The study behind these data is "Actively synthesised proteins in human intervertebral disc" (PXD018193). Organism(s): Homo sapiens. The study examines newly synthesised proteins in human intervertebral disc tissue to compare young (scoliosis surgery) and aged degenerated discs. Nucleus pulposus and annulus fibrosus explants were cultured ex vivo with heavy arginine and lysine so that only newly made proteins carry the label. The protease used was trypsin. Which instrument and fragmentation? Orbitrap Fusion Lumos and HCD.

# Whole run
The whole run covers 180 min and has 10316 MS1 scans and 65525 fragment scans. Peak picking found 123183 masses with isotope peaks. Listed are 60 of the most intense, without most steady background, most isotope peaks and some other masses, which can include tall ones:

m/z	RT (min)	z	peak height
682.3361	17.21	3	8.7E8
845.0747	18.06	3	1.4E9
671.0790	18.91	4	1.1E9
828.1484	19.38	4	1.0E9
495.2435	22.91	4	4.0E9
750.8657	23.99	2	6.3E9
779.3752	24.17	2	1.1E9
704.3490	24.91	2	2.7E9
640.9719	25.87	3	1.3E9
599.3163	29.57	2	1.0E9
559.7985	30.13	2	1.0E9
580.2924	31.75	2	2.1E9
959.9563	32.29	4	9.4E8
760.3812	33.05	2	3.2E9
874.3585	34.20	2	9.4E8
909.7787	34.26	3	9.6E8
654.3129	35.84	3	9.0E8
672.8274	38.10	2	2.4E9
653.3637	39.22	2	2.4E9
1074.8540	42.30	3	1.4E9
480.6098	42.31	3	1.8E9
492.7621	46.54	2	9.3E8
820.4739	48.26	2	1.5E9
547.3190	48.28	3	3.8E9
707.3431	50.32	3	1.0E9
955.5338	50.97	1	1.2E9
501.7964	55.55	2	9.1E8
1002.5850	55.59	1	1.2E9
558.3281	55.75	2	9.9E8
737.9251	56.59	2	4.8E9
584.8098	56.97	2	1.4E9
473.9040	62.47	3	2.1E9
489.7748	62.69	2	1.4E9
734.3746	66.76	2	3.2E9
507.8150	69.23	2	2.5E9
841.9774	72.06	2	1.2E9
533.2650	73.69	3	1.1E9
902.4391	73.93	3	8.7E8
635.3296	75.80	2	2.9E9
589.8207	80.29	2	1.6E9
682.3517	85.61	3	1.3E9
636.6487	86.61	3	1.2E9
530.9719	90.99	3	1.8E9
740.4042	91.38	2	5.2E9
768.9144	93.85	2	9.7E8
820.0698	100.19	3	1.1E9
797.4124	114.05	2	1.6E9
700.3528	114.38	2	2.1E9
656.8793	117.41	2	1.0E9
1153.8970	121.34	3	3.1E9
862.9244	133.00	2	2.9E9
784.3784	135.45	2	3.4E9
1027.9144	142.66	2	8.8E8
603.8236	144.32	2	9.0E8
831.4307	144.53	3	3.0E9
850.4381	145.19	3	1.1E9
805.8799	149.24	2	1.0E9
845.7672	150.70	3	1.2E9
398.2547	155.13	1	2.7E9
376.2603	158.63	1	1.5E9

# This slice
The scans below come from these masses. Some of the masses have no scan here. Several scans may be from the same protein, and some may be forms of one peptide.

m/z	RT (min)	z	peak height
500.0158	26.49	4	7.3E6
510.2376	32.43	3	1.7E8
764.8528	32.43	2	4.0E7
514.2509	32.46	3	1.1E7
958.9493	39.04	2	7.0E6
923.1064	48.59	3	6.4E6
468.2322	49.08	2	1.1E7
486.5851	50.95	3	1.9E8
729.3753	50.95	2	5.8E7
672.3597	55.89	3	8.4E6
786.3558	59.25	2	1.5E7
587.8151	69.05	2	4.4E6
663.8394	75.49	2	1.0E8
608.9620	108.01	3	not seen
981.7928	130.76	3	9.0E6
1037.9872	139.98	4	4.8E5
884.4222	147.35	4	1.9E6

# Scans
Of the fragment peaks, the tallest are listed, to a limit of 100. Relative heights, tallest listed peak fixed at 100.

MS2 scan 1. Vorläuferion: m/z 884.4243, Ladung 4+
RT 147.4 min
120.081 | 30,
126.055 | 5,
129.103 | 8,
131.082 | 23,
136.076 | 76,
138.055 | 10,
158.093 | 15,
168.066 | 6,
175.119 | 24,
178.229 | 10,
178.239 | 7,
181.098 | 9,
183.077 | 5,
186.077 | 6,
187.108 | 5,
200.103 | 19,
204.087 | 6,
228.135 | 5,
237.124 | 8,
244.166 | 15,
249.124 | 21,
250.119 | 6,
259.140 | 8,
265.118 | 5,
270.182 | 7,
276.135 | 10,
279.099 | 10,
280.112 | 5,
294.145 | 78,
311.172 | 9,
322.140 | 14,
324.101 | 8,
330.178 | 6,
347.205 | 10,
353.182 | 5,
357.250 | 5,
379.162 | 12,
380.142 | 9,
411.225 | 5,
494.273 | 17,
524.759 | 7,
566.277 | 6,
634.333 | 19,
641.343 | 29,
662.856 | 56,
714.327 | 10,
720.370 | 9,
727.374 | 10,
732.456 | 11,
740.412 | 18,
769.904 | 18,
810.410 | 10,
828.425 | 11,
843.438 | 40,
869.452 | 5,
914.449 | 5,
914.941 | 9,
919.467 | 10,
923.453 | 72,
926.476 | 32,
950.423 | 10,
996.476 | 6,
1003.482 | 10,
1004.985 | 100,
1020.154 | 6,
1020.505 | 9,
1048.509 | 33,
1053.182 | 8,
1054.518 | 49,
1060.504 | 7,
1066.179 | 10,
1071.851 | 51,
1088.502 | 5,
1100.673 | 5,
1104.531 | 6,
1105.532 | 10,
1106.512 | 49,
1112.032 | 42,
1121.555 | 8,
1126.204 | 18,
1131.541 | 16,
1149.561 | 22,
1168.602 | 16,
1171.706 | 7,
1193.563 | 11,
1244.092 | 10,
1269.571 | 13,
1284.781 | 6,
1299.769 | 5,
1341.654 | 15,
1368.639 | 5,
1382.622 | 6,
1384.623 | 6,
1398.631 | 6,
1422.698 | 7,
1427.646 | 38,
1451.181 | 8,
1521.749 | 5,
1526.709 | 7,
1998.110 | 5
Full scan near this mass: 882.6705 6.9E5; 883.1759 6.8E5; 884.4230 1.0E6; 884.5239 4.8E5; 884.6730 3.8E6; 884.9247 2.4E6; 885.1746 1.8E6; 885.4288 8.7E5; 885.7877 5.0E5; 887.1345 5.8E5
Ions assigned:
* 120.081 = imm F
* 131.082 = a1
* 136.076 = imm Y
* 158.093 = y1-NH3
* 175.119 = y1
* 237.124 = int. TY-CO
* 259.140 = y2-NH3
* 265.118 = int. TY
* 279.099 = int. YD
* 294.145 = a2
* 322.140 = b2
* 324.101 = int. YC[Carbamidomethyl]
* 330.178 = y3-NH3
* 347.205 = y3
* 379.162 = b3
* 494.273 = y4
* 524.759 = b9++
* 566.277 = b10-H2O++
* 634.333 = b5
* 641.343 = y5
* 662.856 = y11++
* 714.327 = b12++
* 720.370 = y12++
* 740.412 = y6
* 769.904 = y13++
* 843.438 = y14++
* 869.452 = y7
* 914.449 = y15-H2O++
* 914.941 = y15-NH3++
* 919.467 = b8
* 923.453 = y15++
* 926.476 = y8
* 996.476 = y16-NH3++
* 1004.985 = y16++
* 1048.509 = b9
* 1054.518 = y17++
* 1071.851 = y27+++
* 1112.032 = y18++
* 1121.555 = a10
* 1126.204 = y28+++
* 1131.541 = b10-H2O
* 1149.561 = b10
* 1168.602 = y10
* 1193.563 = y19++
* 1244.092 = y20++
* 1422.698 = y12-NH3
* 1427.646 = b12
* 1451.181 = y24++
* 1526.709 = b13
Assignment: [Carbamidomethyl]-TYGVRPSTETYDVYC[Carbamidomethyl]FVDRLEGEVFFATR
Conf.: 55%
Protein: Aggrecan core protein (ACAN, P16112), if the peptide is right

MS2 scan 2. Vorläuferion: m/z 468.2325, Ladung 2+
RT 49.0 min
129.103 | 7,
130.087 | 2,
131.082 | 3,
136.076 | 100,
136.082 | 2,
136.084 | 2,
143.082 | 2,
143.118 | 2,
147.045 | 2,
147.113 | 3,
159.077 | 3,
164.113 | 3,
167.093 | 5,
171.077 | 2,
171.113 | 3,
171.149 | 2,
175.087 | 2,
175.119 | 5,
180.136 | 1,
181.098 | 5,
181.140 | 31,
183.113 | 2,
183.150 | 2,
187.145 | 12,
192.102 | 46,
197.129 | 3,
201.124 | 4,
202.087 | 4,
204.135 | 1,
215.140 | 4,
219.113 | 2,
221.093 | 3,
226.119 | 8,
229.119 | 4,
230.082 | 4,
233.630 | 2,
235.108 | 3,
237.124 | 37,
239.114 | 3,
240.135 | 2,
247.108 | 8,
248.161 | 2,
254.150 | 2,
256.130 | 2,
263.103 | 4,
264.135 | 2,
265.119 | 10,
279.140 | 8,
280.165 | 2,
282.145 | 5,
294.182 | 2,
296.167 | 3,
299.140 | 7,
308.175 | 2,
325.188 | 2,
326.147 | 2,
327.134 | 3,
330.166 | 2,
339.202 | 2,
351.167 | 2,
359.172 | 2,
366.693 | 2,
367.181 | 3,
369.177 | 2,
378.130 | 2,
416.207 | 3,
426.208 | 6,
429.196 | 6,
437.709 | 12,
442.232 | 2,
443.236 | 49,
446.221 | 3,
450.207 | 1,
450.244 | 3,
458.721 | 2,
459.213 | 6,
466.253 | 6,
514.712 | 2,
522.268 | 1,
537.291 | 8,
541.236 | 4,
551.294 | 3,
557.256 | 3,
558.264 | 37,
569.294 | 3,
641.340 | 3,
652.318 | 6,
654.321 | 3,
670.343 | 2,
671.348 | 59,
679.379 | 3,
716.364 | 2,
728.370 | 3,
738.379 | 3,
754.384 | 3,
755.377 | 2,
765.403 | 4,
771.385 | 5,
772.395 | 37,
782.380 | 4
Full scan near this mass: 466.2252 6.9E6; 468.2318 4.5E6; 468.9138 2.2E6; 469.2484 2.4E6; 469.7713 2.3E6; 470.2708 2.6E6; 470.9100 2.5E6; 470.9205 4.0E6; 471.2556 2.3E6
Ions assigned:
* 136.076 = imm Y
* 164.113 = y1-NH3
* 181.140 = y1
* 187.145 = int. TL-CO
* 197.129 = int. TL-H2O
* 201.124 = int. LD-CO
* 215.140 = int. TL
* 229.119 = int. LD
* 235.108 = int. DF-CO
* 237.124 = a2
* 247.108 = b2-H2O
* 263.103 = int. DF
* 265.119 = b2
* 279.140 = y2-NH3
* 296.167 = y2
* 330.166 = int. TLD
* 378.130 = int. DFD
* 426.208 = y3-NH3
* 443.236 = y3
* 541.236 = y4-NH3
* 558.264 = y4
* 654.321 = y5-NH3
* 671.348 = y5
* 754.384 = y6-H2O
* 772.395 = y6
Assignment: YTLDFDR[Label:13C(6)]
Conf.: 99%
Protein: Aggrecan core protein (ACAN, P16112)

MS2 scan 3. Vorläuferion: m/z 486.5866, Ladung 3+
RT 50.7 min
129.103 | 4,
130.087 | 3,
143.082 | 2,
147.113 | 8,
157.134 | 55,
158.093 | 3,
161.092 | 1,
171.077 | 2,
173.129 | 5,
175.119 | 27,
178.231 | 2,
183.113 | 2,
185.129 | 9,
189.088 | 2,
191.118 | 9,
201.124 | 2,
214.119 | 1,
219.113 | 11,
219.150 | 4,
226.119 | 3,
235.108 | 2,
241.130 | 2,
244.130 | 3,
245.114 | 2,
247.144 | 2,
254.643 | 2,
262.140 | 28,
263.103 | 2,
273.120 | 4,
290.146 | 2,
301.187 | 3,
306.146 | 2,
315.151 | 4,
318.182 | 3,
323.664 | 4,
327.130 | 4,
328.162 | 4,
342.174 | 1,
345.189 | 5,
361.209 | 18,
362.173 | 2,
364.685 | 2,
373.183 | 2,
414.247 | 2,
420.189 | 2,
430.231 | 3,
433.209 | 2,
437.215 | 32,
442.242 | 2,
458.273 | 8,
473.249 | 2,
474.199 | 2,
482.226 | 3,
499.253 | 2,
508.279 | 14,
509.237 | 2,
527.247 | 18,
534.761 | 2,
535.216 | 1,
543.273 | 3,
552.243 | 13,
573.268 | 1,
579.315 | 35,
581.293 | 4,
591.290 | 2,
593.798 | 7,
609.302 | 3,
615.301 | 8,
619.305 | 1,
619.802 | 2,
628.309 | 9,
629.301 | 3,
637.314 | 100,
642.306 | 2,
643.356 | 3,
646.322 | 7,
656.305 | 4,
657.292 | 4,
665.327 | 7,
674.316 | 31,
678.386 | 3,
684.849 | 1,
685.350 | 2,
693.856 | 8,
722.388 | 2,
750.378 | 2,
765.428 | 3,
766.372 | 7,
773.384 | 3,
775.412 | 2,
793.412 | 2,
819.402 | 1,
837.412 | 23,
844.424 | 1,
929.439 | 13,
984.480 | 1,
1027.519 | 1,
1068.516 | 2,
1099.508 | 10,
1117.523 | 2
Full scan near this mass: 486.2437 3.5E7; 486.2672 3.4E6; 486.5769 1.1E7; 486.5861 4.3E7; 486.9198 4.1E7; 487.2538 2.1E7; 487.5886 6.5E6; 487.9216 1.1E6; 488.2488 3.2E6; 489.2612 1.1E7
Ions assigned:
* 157.134 = a2
* 158.093 = y1-NH3
* 161.092 = int. ST-CO
* 171.077 = int. ST-H2O
* 173.129 = int. IS-CO
* 175.119 = y1
* 183.113 = int. IS-H2O
* 185.129 = b2
* 189.088 = int. ST
* 201.124 = int. IS
* 219.113 = y3++
* 235.108 = int. DF-CO
* 263.103 = int. DF
* 273.120 = y2-NH3
* 290.146 = y2
* 345.189 = int. STR
* 420.189 = y3-NH3
* 437.215 = y3
* 458.273 = int. ISTR
* 534.761 = y8-NH3++
* 535.216 = y4-NH3
* 543.273 = y8++
* 552.243 = y4
* 593.798 = y9++
* 628.309 = y10-H2O++
* 637.314 = y10++
* 665.327 = y5
* 684.849 = y11-H2O++
* 685.350 = y11-H2O++ M+1
* 693.856 = y11++
* 766.372 = y6
* 775.412 = b7-H2O
* 929.439 = y7
* 1068.516 = y8-NH3
Assignment: AISTRYTLDFDR
Conf.: 99%
Protein: Aggrecan core protein (ACAN, P16112)

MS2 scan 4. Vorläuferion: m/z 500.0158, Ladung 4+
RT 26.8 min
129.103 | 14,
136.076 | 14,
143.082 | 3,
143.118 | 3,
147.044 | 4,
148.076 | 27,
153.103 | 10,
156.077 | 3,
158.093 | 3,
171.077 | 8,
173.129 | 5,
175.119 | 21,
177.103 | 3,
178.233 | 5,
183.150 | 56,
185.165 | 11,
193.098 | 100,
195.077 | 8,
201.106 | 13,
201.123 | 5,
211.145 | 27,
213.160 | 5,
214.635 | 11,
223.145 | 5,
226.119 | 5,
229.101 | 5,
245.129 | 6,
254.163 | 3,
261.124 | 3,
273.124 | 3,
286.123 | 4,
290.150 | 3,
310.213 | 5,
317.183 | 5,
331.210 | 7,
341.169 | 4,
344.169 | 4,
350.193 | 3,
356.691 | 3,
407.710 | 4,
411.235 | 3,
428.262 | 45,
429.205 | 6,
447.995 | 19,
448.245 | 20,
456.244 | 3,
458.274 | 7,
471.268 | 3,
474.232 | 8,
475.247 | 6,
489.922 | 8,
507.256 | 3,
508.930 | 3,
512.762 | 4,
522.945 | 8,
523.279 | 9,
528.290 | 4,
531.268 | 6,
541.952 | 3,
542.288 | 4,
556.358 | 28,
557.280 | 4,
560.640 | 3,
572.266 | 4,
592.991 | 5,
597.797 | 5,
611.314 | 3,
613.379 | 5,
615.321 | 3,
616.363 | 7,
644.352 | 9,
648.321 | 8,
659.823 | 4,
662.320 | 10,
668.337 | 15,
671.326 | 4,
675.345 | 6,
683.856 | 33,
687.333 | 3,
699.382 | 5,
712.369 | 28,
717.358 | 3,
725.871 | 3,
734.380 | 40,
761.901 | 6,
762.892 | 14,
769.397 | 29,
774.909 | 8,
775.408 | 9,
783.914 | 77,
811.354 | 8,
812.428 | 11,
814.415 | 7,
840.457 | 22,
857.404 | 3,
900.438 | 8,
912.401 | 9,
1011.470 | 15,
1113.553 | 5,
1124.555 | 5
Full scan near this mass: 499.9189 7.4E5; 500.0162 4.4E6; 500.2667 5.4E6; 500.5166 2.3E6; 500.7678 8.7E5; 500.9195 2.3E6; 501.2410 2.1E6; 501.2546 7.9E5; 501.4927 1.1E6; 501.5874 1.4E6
Ions assigned: no assignments
Assignment: not identified

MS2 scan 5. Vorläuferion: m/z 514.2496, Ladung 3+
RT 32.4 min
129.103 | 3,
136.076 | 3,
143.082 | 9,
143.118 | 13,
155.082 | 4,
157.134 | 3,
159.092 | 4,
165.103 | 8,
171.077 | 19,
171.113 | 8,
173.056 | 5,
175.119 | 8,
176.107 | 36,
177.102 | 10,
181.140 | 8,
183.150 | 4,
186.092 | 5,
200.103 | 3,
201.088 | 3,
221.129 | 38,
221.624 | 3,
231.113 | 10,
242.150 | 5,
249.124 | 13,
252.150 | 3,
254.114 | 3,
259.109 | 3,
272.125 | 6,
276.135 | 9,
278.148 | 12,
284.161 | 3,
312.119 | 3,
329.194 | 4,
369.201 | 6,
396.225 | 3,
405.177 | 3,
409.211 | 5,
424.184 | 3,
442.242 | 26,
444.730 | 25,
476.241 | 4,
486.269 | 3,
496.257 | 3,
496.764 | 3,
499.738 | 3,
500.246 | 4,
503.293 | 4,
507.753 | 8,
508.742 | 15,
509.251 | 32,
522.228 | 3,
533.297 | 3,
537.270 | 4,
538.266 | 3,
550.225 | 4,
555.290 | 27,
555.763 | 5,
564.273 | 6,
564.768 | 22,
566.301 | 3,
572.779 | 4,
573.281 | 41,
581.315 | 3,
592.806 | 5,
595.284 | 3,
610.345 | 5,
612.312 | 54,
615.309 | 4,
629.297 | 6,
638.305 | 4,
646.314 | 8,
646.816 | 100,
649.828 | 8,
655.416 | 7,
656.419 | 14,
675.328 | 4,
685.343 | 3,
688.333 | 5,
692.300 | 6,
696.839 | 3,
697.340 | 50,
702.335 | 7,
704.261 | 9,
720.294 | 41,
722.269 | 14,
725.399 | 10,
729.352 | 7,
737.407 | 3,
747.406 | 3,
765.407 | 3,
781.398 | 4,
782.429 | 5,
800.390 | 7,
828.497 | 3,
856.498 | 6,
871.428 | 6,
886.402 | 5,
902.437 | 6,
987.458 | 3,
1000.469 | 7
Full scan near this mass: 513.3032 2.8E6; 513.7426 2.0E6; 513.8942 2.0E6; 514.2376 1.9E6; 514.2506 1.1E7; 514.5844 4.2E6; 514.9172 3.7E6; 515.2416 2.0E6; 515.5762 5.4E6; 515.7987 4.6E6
Ions assigned:
* 143.082 = int. AA
* 181.140 = y1
* 201.088 = int. EA
* 221.129 = a2
* 231.113 = b2-H2O
* 249.124 = b2
* 252.150 = y3++
* 254.114 = int. EAA-H2O
* 272.125 = int. EAA
* 276.135 = int. FQ
* 405.177 = int. FQE
* 409.211 = y6++
* 444.730 = y7++
* 486.269 = y3-NH3
* 500.246 = y8-H2O++
* 503.293 = y3
* 509.251 = y8++
* 564.273 = y9-H2O++
* 564.768 = y9-NH3++
* 573.281 = y9++
* 615.309 = y4-NH3
* 638.305 = y10-NH3++
* 646.816 = y10++
* 688.333 = y11-H2O++
* 697.340 = y11++
* 729.352 = y5-NH3
* 800.390 = y6-NH3
* 871.428 = y7-NH3
* 1000.469 = y8-NH3
Assignment: FTFQEAANEC[Carbamidomethyl]R[Label:13C(6)]R[Label:13C(6)]
Conf.: 99%
Protein: Aggrecan core protein (ACAN, P16112)

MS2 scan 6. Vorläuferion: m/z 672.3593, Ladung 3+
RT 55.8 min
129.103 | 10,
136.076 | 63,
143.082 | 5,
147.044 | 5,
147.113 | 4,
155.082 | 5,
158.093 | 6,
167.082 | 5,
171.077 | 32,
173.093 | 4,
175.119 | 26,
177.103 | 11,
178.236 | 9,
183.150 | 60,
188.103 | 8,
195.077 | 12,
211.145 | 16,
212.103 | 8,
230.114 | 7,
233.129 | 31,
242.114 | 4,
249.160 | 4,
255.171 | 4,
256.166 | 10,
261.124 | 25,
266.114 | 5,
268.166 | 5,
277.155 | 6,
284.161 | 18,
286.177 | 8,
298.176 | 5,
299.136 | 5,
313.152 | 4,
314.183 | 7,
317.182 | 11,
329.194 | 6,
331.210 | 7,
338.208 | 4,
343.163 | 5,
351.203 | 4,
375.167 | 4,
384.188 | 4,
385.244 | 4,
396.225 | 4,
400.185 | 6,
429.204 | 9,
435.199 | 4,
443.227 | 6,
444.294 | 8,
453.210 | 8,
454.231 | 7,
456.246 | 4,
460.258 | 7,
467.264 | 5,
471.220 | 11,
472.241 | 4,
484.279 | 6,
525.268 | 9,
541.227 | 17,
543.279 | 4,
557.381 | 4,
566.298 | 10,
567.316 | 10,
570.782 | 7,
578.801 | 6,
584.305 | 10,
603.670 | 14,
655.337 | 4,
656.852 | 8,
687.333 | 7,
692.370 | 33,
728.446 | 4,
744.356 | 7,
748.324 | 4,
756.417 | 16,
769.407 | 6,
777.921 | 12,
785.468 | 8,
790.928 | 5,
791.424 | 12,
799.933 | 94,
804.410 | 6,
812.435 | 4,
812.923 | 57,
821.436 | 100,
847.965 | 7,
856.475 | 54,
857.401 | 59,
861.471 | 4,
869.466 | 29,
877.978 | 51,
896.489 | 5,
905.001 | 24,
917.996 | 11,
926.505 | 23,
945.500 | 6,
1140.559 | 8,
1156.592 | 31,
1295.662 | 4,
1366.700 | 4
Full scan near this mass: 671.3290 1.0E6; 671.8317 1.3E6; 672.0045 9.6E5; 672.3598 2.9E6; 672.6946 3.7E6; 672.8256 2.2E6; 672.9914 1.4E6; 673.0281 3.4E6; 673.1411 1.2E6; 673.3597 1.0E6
Ions assigned:
* 136.076 = imm Y
* 158.093 = y1-NH3
* 175.119 = y1
* 183.150 = int. PI-CO
* 211.145 = int. PI
* 212.103 = int. PN
* 233.129 = a2
* 261.124 = b2
* 298.176 = int. PIS
* 314.183 = y3-NH3
* 331.210 = y3
* 443.227 = b4-H2O
* 444.294 = y4
* 557.381 = y5
* 578.801 = y11++
* 656.852 = y12++
* 692.370 = y13++
* 728.446 = y7
* 769.407 = y14-NH3++
* 777.921 = y14++
* 785.468 = y8
* 812.435 = y15-H2O++
* 812.923 = y15-NH3++
* 821.436 = y15++
* 869.466 = y16-NH3++
* 877.978 = y16++
* 917.996 = y17-NH3++
* 926.505 = y17++
* 945.500 = y9
* 1156.592 = y11
* 1295.662 = y12-NH3
* 1366.700 = y13-NH3
Assignment: YPISK[Carbamyl]ARPNC[Carbamidomethyl]GGNLLGVR
Conf.: 85%
Protein: Aggrecan core protein (ACAN, P16112)

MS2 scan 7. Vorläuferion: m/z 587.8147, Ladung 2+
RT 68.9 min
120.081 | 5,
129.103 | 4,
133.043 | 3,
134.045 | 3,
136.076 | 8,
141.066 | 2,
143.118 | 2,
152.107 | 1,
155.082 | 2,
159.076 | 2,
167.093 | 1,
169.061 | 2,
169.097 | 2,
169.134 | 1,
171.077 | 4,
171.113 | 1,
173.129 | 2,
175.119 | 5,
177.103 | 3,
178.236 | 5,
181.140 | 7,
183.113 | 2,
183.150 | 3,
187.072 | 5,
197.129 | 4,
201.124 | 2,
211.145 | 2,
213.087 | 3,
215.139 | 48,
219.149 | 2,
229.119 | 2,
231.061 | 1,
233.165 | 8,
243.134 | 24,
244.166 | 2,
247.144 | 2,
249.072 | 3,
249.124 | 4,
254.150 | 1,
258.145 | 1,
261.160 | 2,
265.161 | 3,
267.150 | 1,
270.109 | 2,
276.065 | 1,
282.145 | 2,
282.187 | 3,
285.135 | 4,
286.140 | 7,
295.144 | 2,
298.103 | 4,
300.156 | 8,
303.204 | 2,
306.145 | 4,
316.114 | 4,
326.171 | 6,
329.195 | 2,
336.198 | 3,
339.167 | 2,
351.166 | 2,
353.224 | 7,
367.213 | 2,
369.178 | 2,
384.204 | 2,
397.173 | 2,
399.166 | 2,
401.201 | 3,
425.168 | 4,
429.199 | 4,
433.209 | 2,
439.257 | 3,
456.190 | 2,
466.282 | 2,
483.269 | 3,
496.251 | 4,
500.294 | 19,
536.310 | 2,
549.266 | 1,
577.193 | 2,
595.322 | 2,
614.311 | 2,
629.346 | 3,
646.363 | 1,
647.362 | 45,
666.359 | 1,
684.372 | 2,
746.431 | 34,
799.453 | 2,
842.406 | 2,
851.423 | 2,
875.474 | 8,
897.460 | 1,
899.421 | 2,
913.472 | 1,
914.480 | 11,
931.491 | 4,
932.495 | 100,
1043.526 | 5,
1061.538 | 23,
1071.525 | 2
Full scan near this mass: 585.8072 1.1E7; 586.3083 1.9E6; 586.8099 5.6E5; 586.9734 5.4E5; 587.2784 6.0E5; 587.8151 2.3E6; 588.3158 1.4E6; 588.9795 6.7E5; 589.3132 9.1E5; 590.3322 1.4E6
Ions assigned:
* 120.081 = imm F
* 159.076 = int. EG-CO
* 169.061 = int. EG-H2O
* 181.140 = y1
* 187.072 = int. EG
* 201.124 = int. EV-CO
* 215.139 = a2
* 219.149 = int. VF-CO
* 229.119 = int. EV
* 243.134 = b2
* 247.144 = int. VF
* 265.161 = y2-NH3
* 267.150 = int. FF-CO
* 282.145 = b3-H2O
* 282.187 = y2
* 286.140 = int. GEV
* 295.144 = int. FF
* 298.103 = int. EGE-H2O
* 300.156 = b3
* 316.114 = int. EGE
* 336.198 = y3-NH3
* 353.224 = y3
* 401.201 = a4
* 429.199 = b4
* 433.209 = int. GEVF
* 483.269 = y4-NH3
* 500.294 = y4
* 629.346 = y5-H2O
* 647.362 = y5
* 746.431 = y6
* 875.474 = y7
* 914.480 = y8-H2O
* 932.495 = y8
* 1043.526 = y9-H2O
* 1061.538 = y9
Assignment: LEGEVFFATR[Label:13C(6)]
Conf.: 99%
Protein: Aggrecan core protein (ACAN, P16112)

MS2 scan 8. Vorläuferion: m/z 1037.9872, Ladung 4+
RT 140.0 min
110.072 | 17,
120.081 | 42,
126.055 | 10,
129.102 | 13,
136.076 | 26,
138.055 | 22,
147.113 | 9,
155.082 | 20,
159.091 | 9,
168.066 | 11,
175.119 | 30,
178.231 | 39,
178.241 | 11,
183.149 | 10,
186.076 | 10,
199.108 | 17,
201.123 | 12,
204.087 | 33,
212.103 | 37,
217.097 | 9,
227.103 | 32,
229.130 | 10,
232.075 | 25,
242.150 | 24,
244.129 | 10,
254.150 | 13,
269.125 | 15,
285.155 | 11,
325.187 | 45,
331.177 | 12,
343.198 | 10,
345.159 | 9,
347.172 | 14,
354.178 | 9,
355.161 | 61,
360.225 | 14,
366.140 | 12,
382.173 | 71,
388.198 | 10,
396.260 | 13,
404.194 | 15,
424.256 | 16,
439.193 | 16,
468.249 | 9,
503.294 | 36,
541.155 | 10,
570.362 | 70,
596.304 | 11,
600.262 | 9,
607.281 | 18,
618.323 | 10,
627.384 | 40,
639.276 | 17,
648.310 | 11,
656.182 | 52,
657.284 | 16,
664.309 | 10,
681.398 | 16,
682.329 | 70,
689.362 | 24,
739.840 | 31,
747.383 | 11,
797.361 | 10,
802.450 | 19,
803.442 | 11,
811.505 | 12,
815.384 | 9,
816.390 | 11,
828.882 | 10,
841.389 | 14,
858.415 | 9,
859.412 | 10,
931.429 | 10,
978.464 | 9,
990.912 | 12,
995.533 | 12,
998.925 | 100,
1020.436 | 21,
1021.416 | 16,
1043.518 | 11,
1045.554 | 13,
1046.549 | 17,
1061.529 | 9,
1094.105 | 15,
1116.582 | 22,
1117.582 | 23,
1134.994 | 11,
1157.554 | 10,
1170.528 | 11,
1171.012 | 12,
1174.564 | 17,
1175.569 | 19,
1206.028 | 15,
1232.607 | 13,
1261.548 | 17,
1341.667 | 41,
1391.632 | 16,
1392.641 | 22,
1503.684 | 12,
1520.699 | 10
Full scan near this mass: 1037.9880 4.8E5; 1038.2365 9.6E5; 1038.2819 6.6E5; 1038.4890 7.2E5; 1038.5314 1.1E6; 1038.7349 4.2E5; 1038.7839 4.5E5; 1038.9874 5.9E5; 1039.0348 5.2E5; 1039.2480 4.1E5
Ions assigned:
* 110.072 = imm H
* 120.081 = imm F
* 136.076 = imm Y
* 159.091 = imm W
* 175.119 = y1
* 232.075 = b2
* 345.159 = b3
* 355.161 = int. PEQ
* 468.249 = int. PEQL
* 503.294 = y4
* 596.304 = int. PEQLQ
* 618.323 = y5
* 689.362 = y6
* 802.450 = y7
* 841.389 = b8-NH3
* 858.415 = b8
* 859.412 = b8 M+1
* 931.429 = y16++
* 1045.554 = y9
* 1046.549 = y9 M+1
* 1116.582 = y10
* 1117.582 = y10 M+1
* 1134.994 = y19++
* 1206.028 = y21++
* 1261.548 = y22-NH3++
* 1391.632 = y12
* 1392.641 = y12 M+1
* 1503.684 = y26++
* 1520.699 = y13
Assignment: AC[Carbamidomethyl]LQNSAIIATPEQLQAAYEDGFHQ[Deamidated]C[Carbamidomethyl]DAGWLADQTVR
Conf.: 60%
Protein: Aggrecan core protein (ACAN, P16112), if the peptide is right

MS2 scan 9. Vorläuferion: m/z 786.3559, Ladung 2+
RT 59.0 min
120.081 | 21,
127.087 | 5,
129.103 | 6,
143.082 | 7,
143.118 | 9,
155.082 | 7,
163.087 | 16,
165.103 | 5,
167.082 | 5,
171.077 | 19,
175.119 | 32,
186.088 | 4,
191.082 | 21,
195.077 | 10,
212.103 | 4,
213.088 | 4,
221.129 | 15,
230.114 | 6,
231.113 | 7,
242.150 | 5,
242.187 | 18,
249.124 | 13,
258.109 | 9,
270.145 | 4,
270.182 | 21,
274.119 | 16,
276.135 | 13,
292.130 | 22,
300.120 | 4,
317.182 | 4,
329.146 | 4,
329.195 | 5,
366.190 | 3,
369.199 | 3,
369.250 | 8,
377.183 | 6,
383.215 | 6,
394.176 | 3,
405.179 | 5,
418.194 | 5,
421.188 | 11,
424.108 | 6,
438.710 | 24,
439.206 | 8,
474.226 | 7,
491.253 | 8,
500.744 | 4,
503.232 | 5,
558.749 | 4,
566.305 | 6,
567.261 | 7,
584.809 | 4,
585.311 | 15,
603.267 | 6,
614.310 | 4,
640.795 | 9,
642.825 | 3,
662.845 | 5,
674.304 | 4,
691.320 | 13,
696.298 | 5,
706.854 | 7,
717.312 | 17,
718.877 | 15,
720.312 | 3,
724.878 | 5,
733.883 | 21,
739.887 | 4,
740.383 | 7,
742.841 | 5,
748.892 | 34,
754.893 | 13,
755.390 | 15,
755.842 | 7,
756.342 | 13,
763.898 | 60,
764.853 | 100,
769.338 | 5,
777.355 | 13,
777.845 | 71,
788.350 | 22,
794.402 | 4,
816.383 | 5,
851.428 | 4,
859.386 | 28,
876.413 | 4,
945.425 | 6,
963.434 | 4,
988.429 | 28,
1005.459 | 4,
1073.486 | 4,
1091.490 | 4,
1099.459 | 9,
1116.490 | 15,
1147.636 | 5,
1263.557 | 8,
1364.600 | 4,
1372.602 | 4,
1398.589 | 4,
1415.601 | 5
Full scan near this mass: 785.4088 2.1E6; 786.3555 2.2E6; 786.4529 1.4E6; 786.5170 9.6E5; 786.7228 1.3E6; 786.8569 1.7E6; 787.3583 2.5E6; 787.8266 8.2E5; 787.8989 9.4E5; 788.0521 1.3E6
Ions assigned:
* 120.081 = imm F
* 143.082 = int. AA
* 163.087 = a1
* 175.119 = y1
* 186.088 = int. AN
* 191.082 = b1
* 221.129 = int. TF-CO
* 230.114 = int. QE-CO
* 231.113 = int. TF-H2O
* 249.124 = int. TF
* 258.109 = int. QE
* 274.119 = b2-H2O
* 276.135 = int. FQ
* 292.130 = b2
* 329.146 = int. QEA
* 377.183 = int. TFQ
* 405.179 = int. FQE
* 421.188 = b3-H2O
* 438.710 = y7++
* 474.226 = y3-NH3
* 491.253 = y3
* 503.232 = y8++
* 558.749 = y9-NH3++
* 567.261 = b4
* 603.267 = y4-NH3
* 640.795 = y10++
* 691.320 = y11++
* 696.298 = b5
* 717.312 = y5-NH3
* 777.355 = precursor-H2O++
* 777.845 = precursor-NH3++
* 788.350 = y6-NH3
* 859.386 = y7-NH3
* 876.413 = y7
* 988.429 = y8-NH3
* 1005.459 = y8
* 1116.490 = y9-NH3
* 1263.557 = y10-NH3
* 1364.600 = y11-NH3
Assignment: [Carbamyl]-FTFQEAANEC[Carbamidomethyl]RR
Conf.: 90%
Protein: Aggrecan core protein (ACAN, P16112)

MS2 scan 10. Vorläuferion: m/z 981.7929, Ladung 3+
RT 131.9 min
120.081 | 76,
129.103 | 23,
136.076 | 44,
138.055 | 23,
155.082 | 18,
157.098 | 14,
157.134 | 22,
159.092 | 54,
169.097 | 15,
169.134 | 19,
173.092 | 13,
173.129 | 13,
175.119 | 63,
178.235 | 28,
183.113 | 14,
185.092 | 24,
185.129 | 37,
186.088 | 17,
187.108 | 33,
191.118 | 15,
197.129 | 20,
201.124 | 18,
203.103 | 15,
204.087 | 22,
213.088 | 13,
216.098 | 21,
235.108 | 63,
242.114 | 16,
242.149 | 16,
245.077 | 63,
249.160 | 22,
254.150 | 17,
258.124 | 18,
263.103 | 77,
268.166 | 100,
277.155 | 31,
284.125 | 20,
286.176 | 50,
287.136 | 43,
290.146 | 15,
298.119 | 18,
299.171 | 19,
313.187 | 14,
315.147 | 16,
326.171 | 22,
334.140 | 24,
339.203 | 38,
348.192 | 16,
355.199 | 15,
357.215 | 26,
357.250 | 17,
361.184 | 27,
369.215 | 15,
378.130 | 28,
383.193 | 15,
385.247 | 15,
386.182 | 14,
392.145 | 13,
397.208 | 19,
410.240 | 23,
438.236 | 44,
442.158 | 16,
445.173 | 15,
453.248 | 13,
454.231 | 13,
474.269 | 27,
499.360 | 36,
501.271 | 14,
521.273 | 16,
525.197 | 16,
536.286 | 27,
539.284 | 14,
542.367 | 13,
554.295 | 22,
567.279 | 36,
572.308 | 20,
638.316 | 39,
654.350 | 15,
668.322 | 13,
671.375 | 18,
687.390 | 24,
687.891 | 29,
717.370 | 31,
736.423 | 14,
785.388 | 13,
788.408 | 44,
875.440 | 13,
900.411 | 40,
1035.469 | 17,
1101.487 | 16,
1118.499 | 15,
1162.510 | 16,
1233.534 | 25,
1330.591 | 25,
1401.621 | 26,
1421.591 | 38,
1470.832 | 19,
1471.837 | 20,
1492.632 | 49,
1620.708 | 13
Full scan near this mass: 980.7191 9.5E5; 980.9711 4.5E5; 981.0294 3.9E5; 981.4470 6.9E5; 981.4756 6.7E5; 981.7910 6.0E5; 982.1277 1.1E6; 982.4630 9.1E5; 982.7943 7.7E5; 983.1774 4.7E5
Ions assigned:
* 136.076 = imm Y
* 157.134 = a2
* 159.092 = imm W
* 175.119 = y1
* 185.129 = b2
* 216.098 = int. SAG
* 268.166 = b3-H2O
* 286.176 = b3
* 287.136 = int. TGQ
* 290.146 = y2
* 299.171 = int. GQL
* 315.147 = int. AGW
* 348.192 = int. YLA
* 361.184 = y3
* 369.215 = b4-H2O
* 386.182 = int. AWQ
* 474.269 = y4
* 554.295 = b6-H2O
* 572.308 = b6
* 717.370 = y6
* 788.408 = y7
* 875.440 = y8
* 1035.469 = y9
Assignment: LATTGQLYLAWQAGMDM[Carbamidomethyl]C[Carbamidomethyl]SAGWLADR
Conf.: 15%
Lower-ranked matches: LATTGQLYLAWQAGM[Carbamidomethyl]DMC[Carbamidomethyl]SAGWLADR - 10%
Protein: Aggrecan core protein (ACAN, P16112), if the peptide is right

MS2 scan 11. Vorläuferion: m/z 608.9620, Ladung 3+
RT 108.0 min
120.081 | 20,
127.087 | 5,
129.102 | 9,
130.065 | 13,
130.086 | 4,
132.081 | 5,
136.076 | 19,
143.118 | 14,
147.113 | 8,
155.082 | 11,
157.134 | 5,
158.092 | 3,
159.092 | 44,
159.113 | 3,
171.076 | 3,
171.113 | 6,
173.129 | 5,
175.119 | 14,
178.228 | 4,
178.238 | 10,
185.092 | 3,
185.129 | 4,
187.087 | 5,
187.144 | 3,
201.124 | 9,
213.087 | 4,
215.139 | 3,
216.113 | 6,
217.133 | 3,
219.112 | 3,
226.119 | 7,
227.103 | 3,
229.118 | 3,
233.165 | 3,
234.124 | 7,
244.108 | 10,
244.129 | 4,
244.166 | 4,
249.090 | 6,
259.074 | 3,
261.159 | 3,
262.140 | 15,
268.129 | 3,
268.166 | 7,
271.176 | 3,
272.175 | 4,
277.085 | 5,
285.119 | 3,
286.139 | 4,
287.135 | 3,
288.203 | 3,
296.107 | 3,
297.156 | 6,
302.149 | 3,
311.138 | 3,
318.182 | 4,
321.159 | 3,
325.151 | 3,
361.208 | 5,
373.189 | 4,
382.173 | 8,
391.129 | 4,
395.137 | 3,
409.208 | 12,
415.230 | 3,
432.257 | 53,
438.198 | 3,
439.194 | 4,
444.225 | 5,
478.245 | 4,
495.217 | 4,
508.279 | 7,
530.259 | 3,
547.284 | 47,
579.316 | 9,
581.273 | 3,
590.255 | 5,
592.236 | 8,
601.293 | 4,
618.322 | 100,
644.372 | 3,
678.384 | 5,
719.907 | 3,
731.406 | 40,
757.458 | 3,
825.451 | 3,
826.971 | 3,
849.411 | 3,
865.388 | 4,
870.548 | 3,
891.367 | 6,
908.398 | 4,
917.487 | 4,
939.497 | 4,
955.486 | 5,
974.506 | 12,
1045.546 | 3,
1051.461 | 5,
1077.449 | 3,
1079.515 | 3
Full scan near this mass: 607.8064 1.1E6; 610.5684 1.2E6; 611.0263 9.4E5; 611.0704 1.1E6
Ions assigned:
* 136.076 = imm Y
* 143.118 = a2
* 157.134 = int. LA-CO
* 158.092 = y1-NH3
* 159.092 = imm W
* 171.113 = b2
* 173.129 = int. SL-CO
* 175.119 = y1
* 185.129 = int. LA
* 201.124 = int. SL
* 216.113 = int. GW-CO
* 229.118 = int. LD
* 244.108 = int. GW
* 268.129 = b3-H2O
* 271.176 = y2-NH3
* 286.139 = b3
* 287.135 = int. DK[Carbamyl]
* 288.203 = y2
* 395.137 = int. C[Carbamidomethyl]YA
* 415.230 = y4-NH3
* 432.257 = y4
* 530.259 = y5-NH3
* 547.284 = y5
* 601.293 = y6-NH3
* 618.322 = y6
* 731.406 = y7
* 891.367 = b8-NH3
* 908.398 = b8
* 917.487 = y8
* 974.506 = y9
* 1045.546 = y10
* 1077.449 = b9-NH3
Assignment: GLDK[Carbamyl]C[Carbamidomethyl]YAGWLADGSLR
Conf.: 90%
Protein: Aggrecan core protein (ACAN, P16112)

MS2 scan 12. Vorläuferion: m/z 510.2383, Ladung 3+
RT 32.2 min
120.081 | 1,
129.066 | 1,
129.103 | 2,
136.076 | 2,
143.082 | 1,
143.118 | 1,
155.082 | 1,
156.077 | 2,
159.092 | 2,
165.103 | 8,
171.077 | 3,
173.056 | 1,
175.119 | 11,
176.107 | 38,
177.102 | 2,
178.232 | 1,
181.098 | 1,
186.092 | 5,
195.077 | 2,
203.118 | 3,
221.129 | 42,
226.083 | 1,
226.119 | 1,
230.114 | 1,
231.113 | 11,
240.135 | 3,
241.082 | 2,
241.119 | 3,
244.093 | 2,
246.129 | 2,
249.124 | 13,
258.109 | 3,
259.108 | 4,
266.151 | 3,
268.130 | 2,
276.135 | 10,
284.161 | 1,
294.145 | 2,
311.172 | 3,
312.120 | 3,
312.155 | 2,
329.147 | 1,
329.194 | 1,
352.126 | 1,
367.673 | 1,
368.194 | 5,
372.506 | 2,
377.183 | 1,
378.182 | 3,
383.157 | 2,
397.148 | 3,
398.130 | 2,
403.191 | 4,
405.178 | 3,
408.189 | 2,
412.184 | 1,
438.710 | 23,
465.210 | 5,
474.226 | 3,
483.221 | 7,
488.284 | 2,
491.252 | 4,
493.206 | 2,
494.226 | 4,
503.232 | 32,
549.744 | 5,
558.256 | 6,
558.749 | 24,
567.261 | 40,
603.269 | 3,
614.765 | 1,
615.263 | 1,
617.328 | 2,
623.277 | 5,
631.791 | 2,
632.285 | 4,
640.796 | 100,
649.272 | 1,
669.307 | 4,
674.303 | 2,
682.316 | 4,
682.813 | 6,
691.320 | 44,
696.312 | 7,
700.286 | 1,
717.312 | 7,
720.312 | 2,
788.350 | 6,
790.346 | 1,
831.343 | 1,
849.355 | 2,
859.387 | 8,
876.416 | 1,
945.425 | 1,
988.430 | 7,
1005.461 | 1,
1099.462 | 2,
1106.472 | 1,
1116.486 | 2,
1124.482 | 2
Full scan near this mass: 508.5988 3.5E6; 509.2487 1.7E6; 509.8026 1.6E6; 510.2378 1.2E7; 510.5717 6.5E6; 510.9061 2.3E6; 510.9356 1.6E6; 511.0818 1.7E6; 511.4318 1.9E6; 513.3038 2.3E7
Relative to scan 5, this peptide measures about 12.03 Da lighter. Shared peaks include scan 5's b2. Moved by the same mass, divided by the ion's charge: scan 5's y3 to 491.252, y3++ to 246.129, y6++ to 403.191, y7++ to 438.710, y8++ to 503.232.
Ions assigned:
* 120.081 = imm F
* 143.082 = int. AA
* 175.119 = y1
* 221.129 = a2
* 226.083 = int. NE-H2O
* 230.114 = int. QE-CO
* 231.113 = b2-H2O
* 244.093 = int. NE
* 246.129 = y3++
* 249.124 = b2
* 258.109 = int. QE
* 276.135 = int. FQ
* 329.147 = int. QEA
* 367.673 = y5++
* 368.194 = a3
* 377.183 = int. TFQ
* 378.182 = b3-H2O
* 403.191 = y6++
* 405.178 = int. FQE
* 438.710 = y7++
* 474.226 = y3-NH3
* 491.252 = y3
* 494.226 = y8-H2O++
* 503.232 = y8++
* 558.256 = y9-H2O++
* 558.749 = y9-NH3++
* 567.261 = y9++
* 603.269 = y4-NH3
* 631.791 = y10-H2O++
* 632.285 = y10-NH3++
* 640.796 = y10++
* 682.316 = y11-H2O++
* 682.813 = y11-NH3++
* 691.320 = y11++
* 717.312 = y5-NH3
* 788.350 = y6-NH3
* 859.387 = y7-NH3
* 876.416 = y7
* 988.430 = y8-NH3
* 1005.461 = y8
* 1116.486 = y9-NH3
Assignment: FTFQEAANEC[Carbamidomethyl]RR
Conf.: 99%
Protein: Aggrecan core protein (ACAN, P16112)

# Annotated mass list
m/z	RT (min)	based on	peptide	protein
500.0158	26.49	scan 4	not assigned	-
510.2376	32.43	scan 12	FTFQEAANEC[Carbamidomethyl]RR	ACAN
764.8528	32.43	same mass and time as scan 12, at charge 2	FTFQEAANEC[Carbamidomethyl]RR	ACAN
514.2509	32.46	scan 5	FTFQEAANEC[Carbamidomethyl]R[Label:13C(6)]R[Label:13C(6)]	ACAN
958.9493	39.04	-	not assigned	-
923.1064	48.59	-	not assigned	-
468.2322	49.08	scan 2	YTLDFDR[Label:13C(6)]	ACAN
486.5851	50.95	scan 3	AISTRYTLDFDR	ACAN
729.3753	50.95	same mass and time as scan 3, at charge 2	AISTRYTLDFDR	ACAN
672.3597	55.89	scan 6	YPISK[Carbamyl]ARPNC[Carbamidomethyl]GGNLLGVR	ACAN
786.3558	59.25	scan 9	[Carbamyl]-FTFQEAANEC[Carbamidomethyl]RR	ACAN
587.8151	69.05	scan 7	LEGEVFFATR[Label:13C(6)]	ACAN
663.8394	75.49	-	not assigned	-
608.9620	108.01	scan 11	GLDK[Carbamyl]C[Carbamidomethyl]YAGWLADGSLR	ACAN
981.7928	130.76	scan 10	LATTGQLYLAWQAGMDM[Carbamidomethyl]C[Carbamidomethyl]SAGWLADR (only a guess)	ACAN, if the peptide is right
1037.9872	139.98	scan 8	AC[Carbamidomethyl]LQNSAIIATPEQLQAAYEDGFHQ[Deamidated]C[Carbamidomethyl]DAGWLADQTVR (uncertain)	ACAN, if the peptide is right
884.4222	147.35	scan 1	[Carbamidomethyl]-TYGVRPSTETYDVYC[Carbamidomethyl]FVDRLEGEVFFATR (uncertain)	ACAN, if the peptide is right

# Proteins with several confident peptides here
- Scans 2, 3, 5, 6, 7, 9, 11 and 12: 6 peptides of Aggrecan core protein (ACAN, P16112). These scans cover residues 159-170, 264-275, 309-326, 576-585 and 618-633 of its 2530 residues. Scans 1, 8 and 10 may belong here too.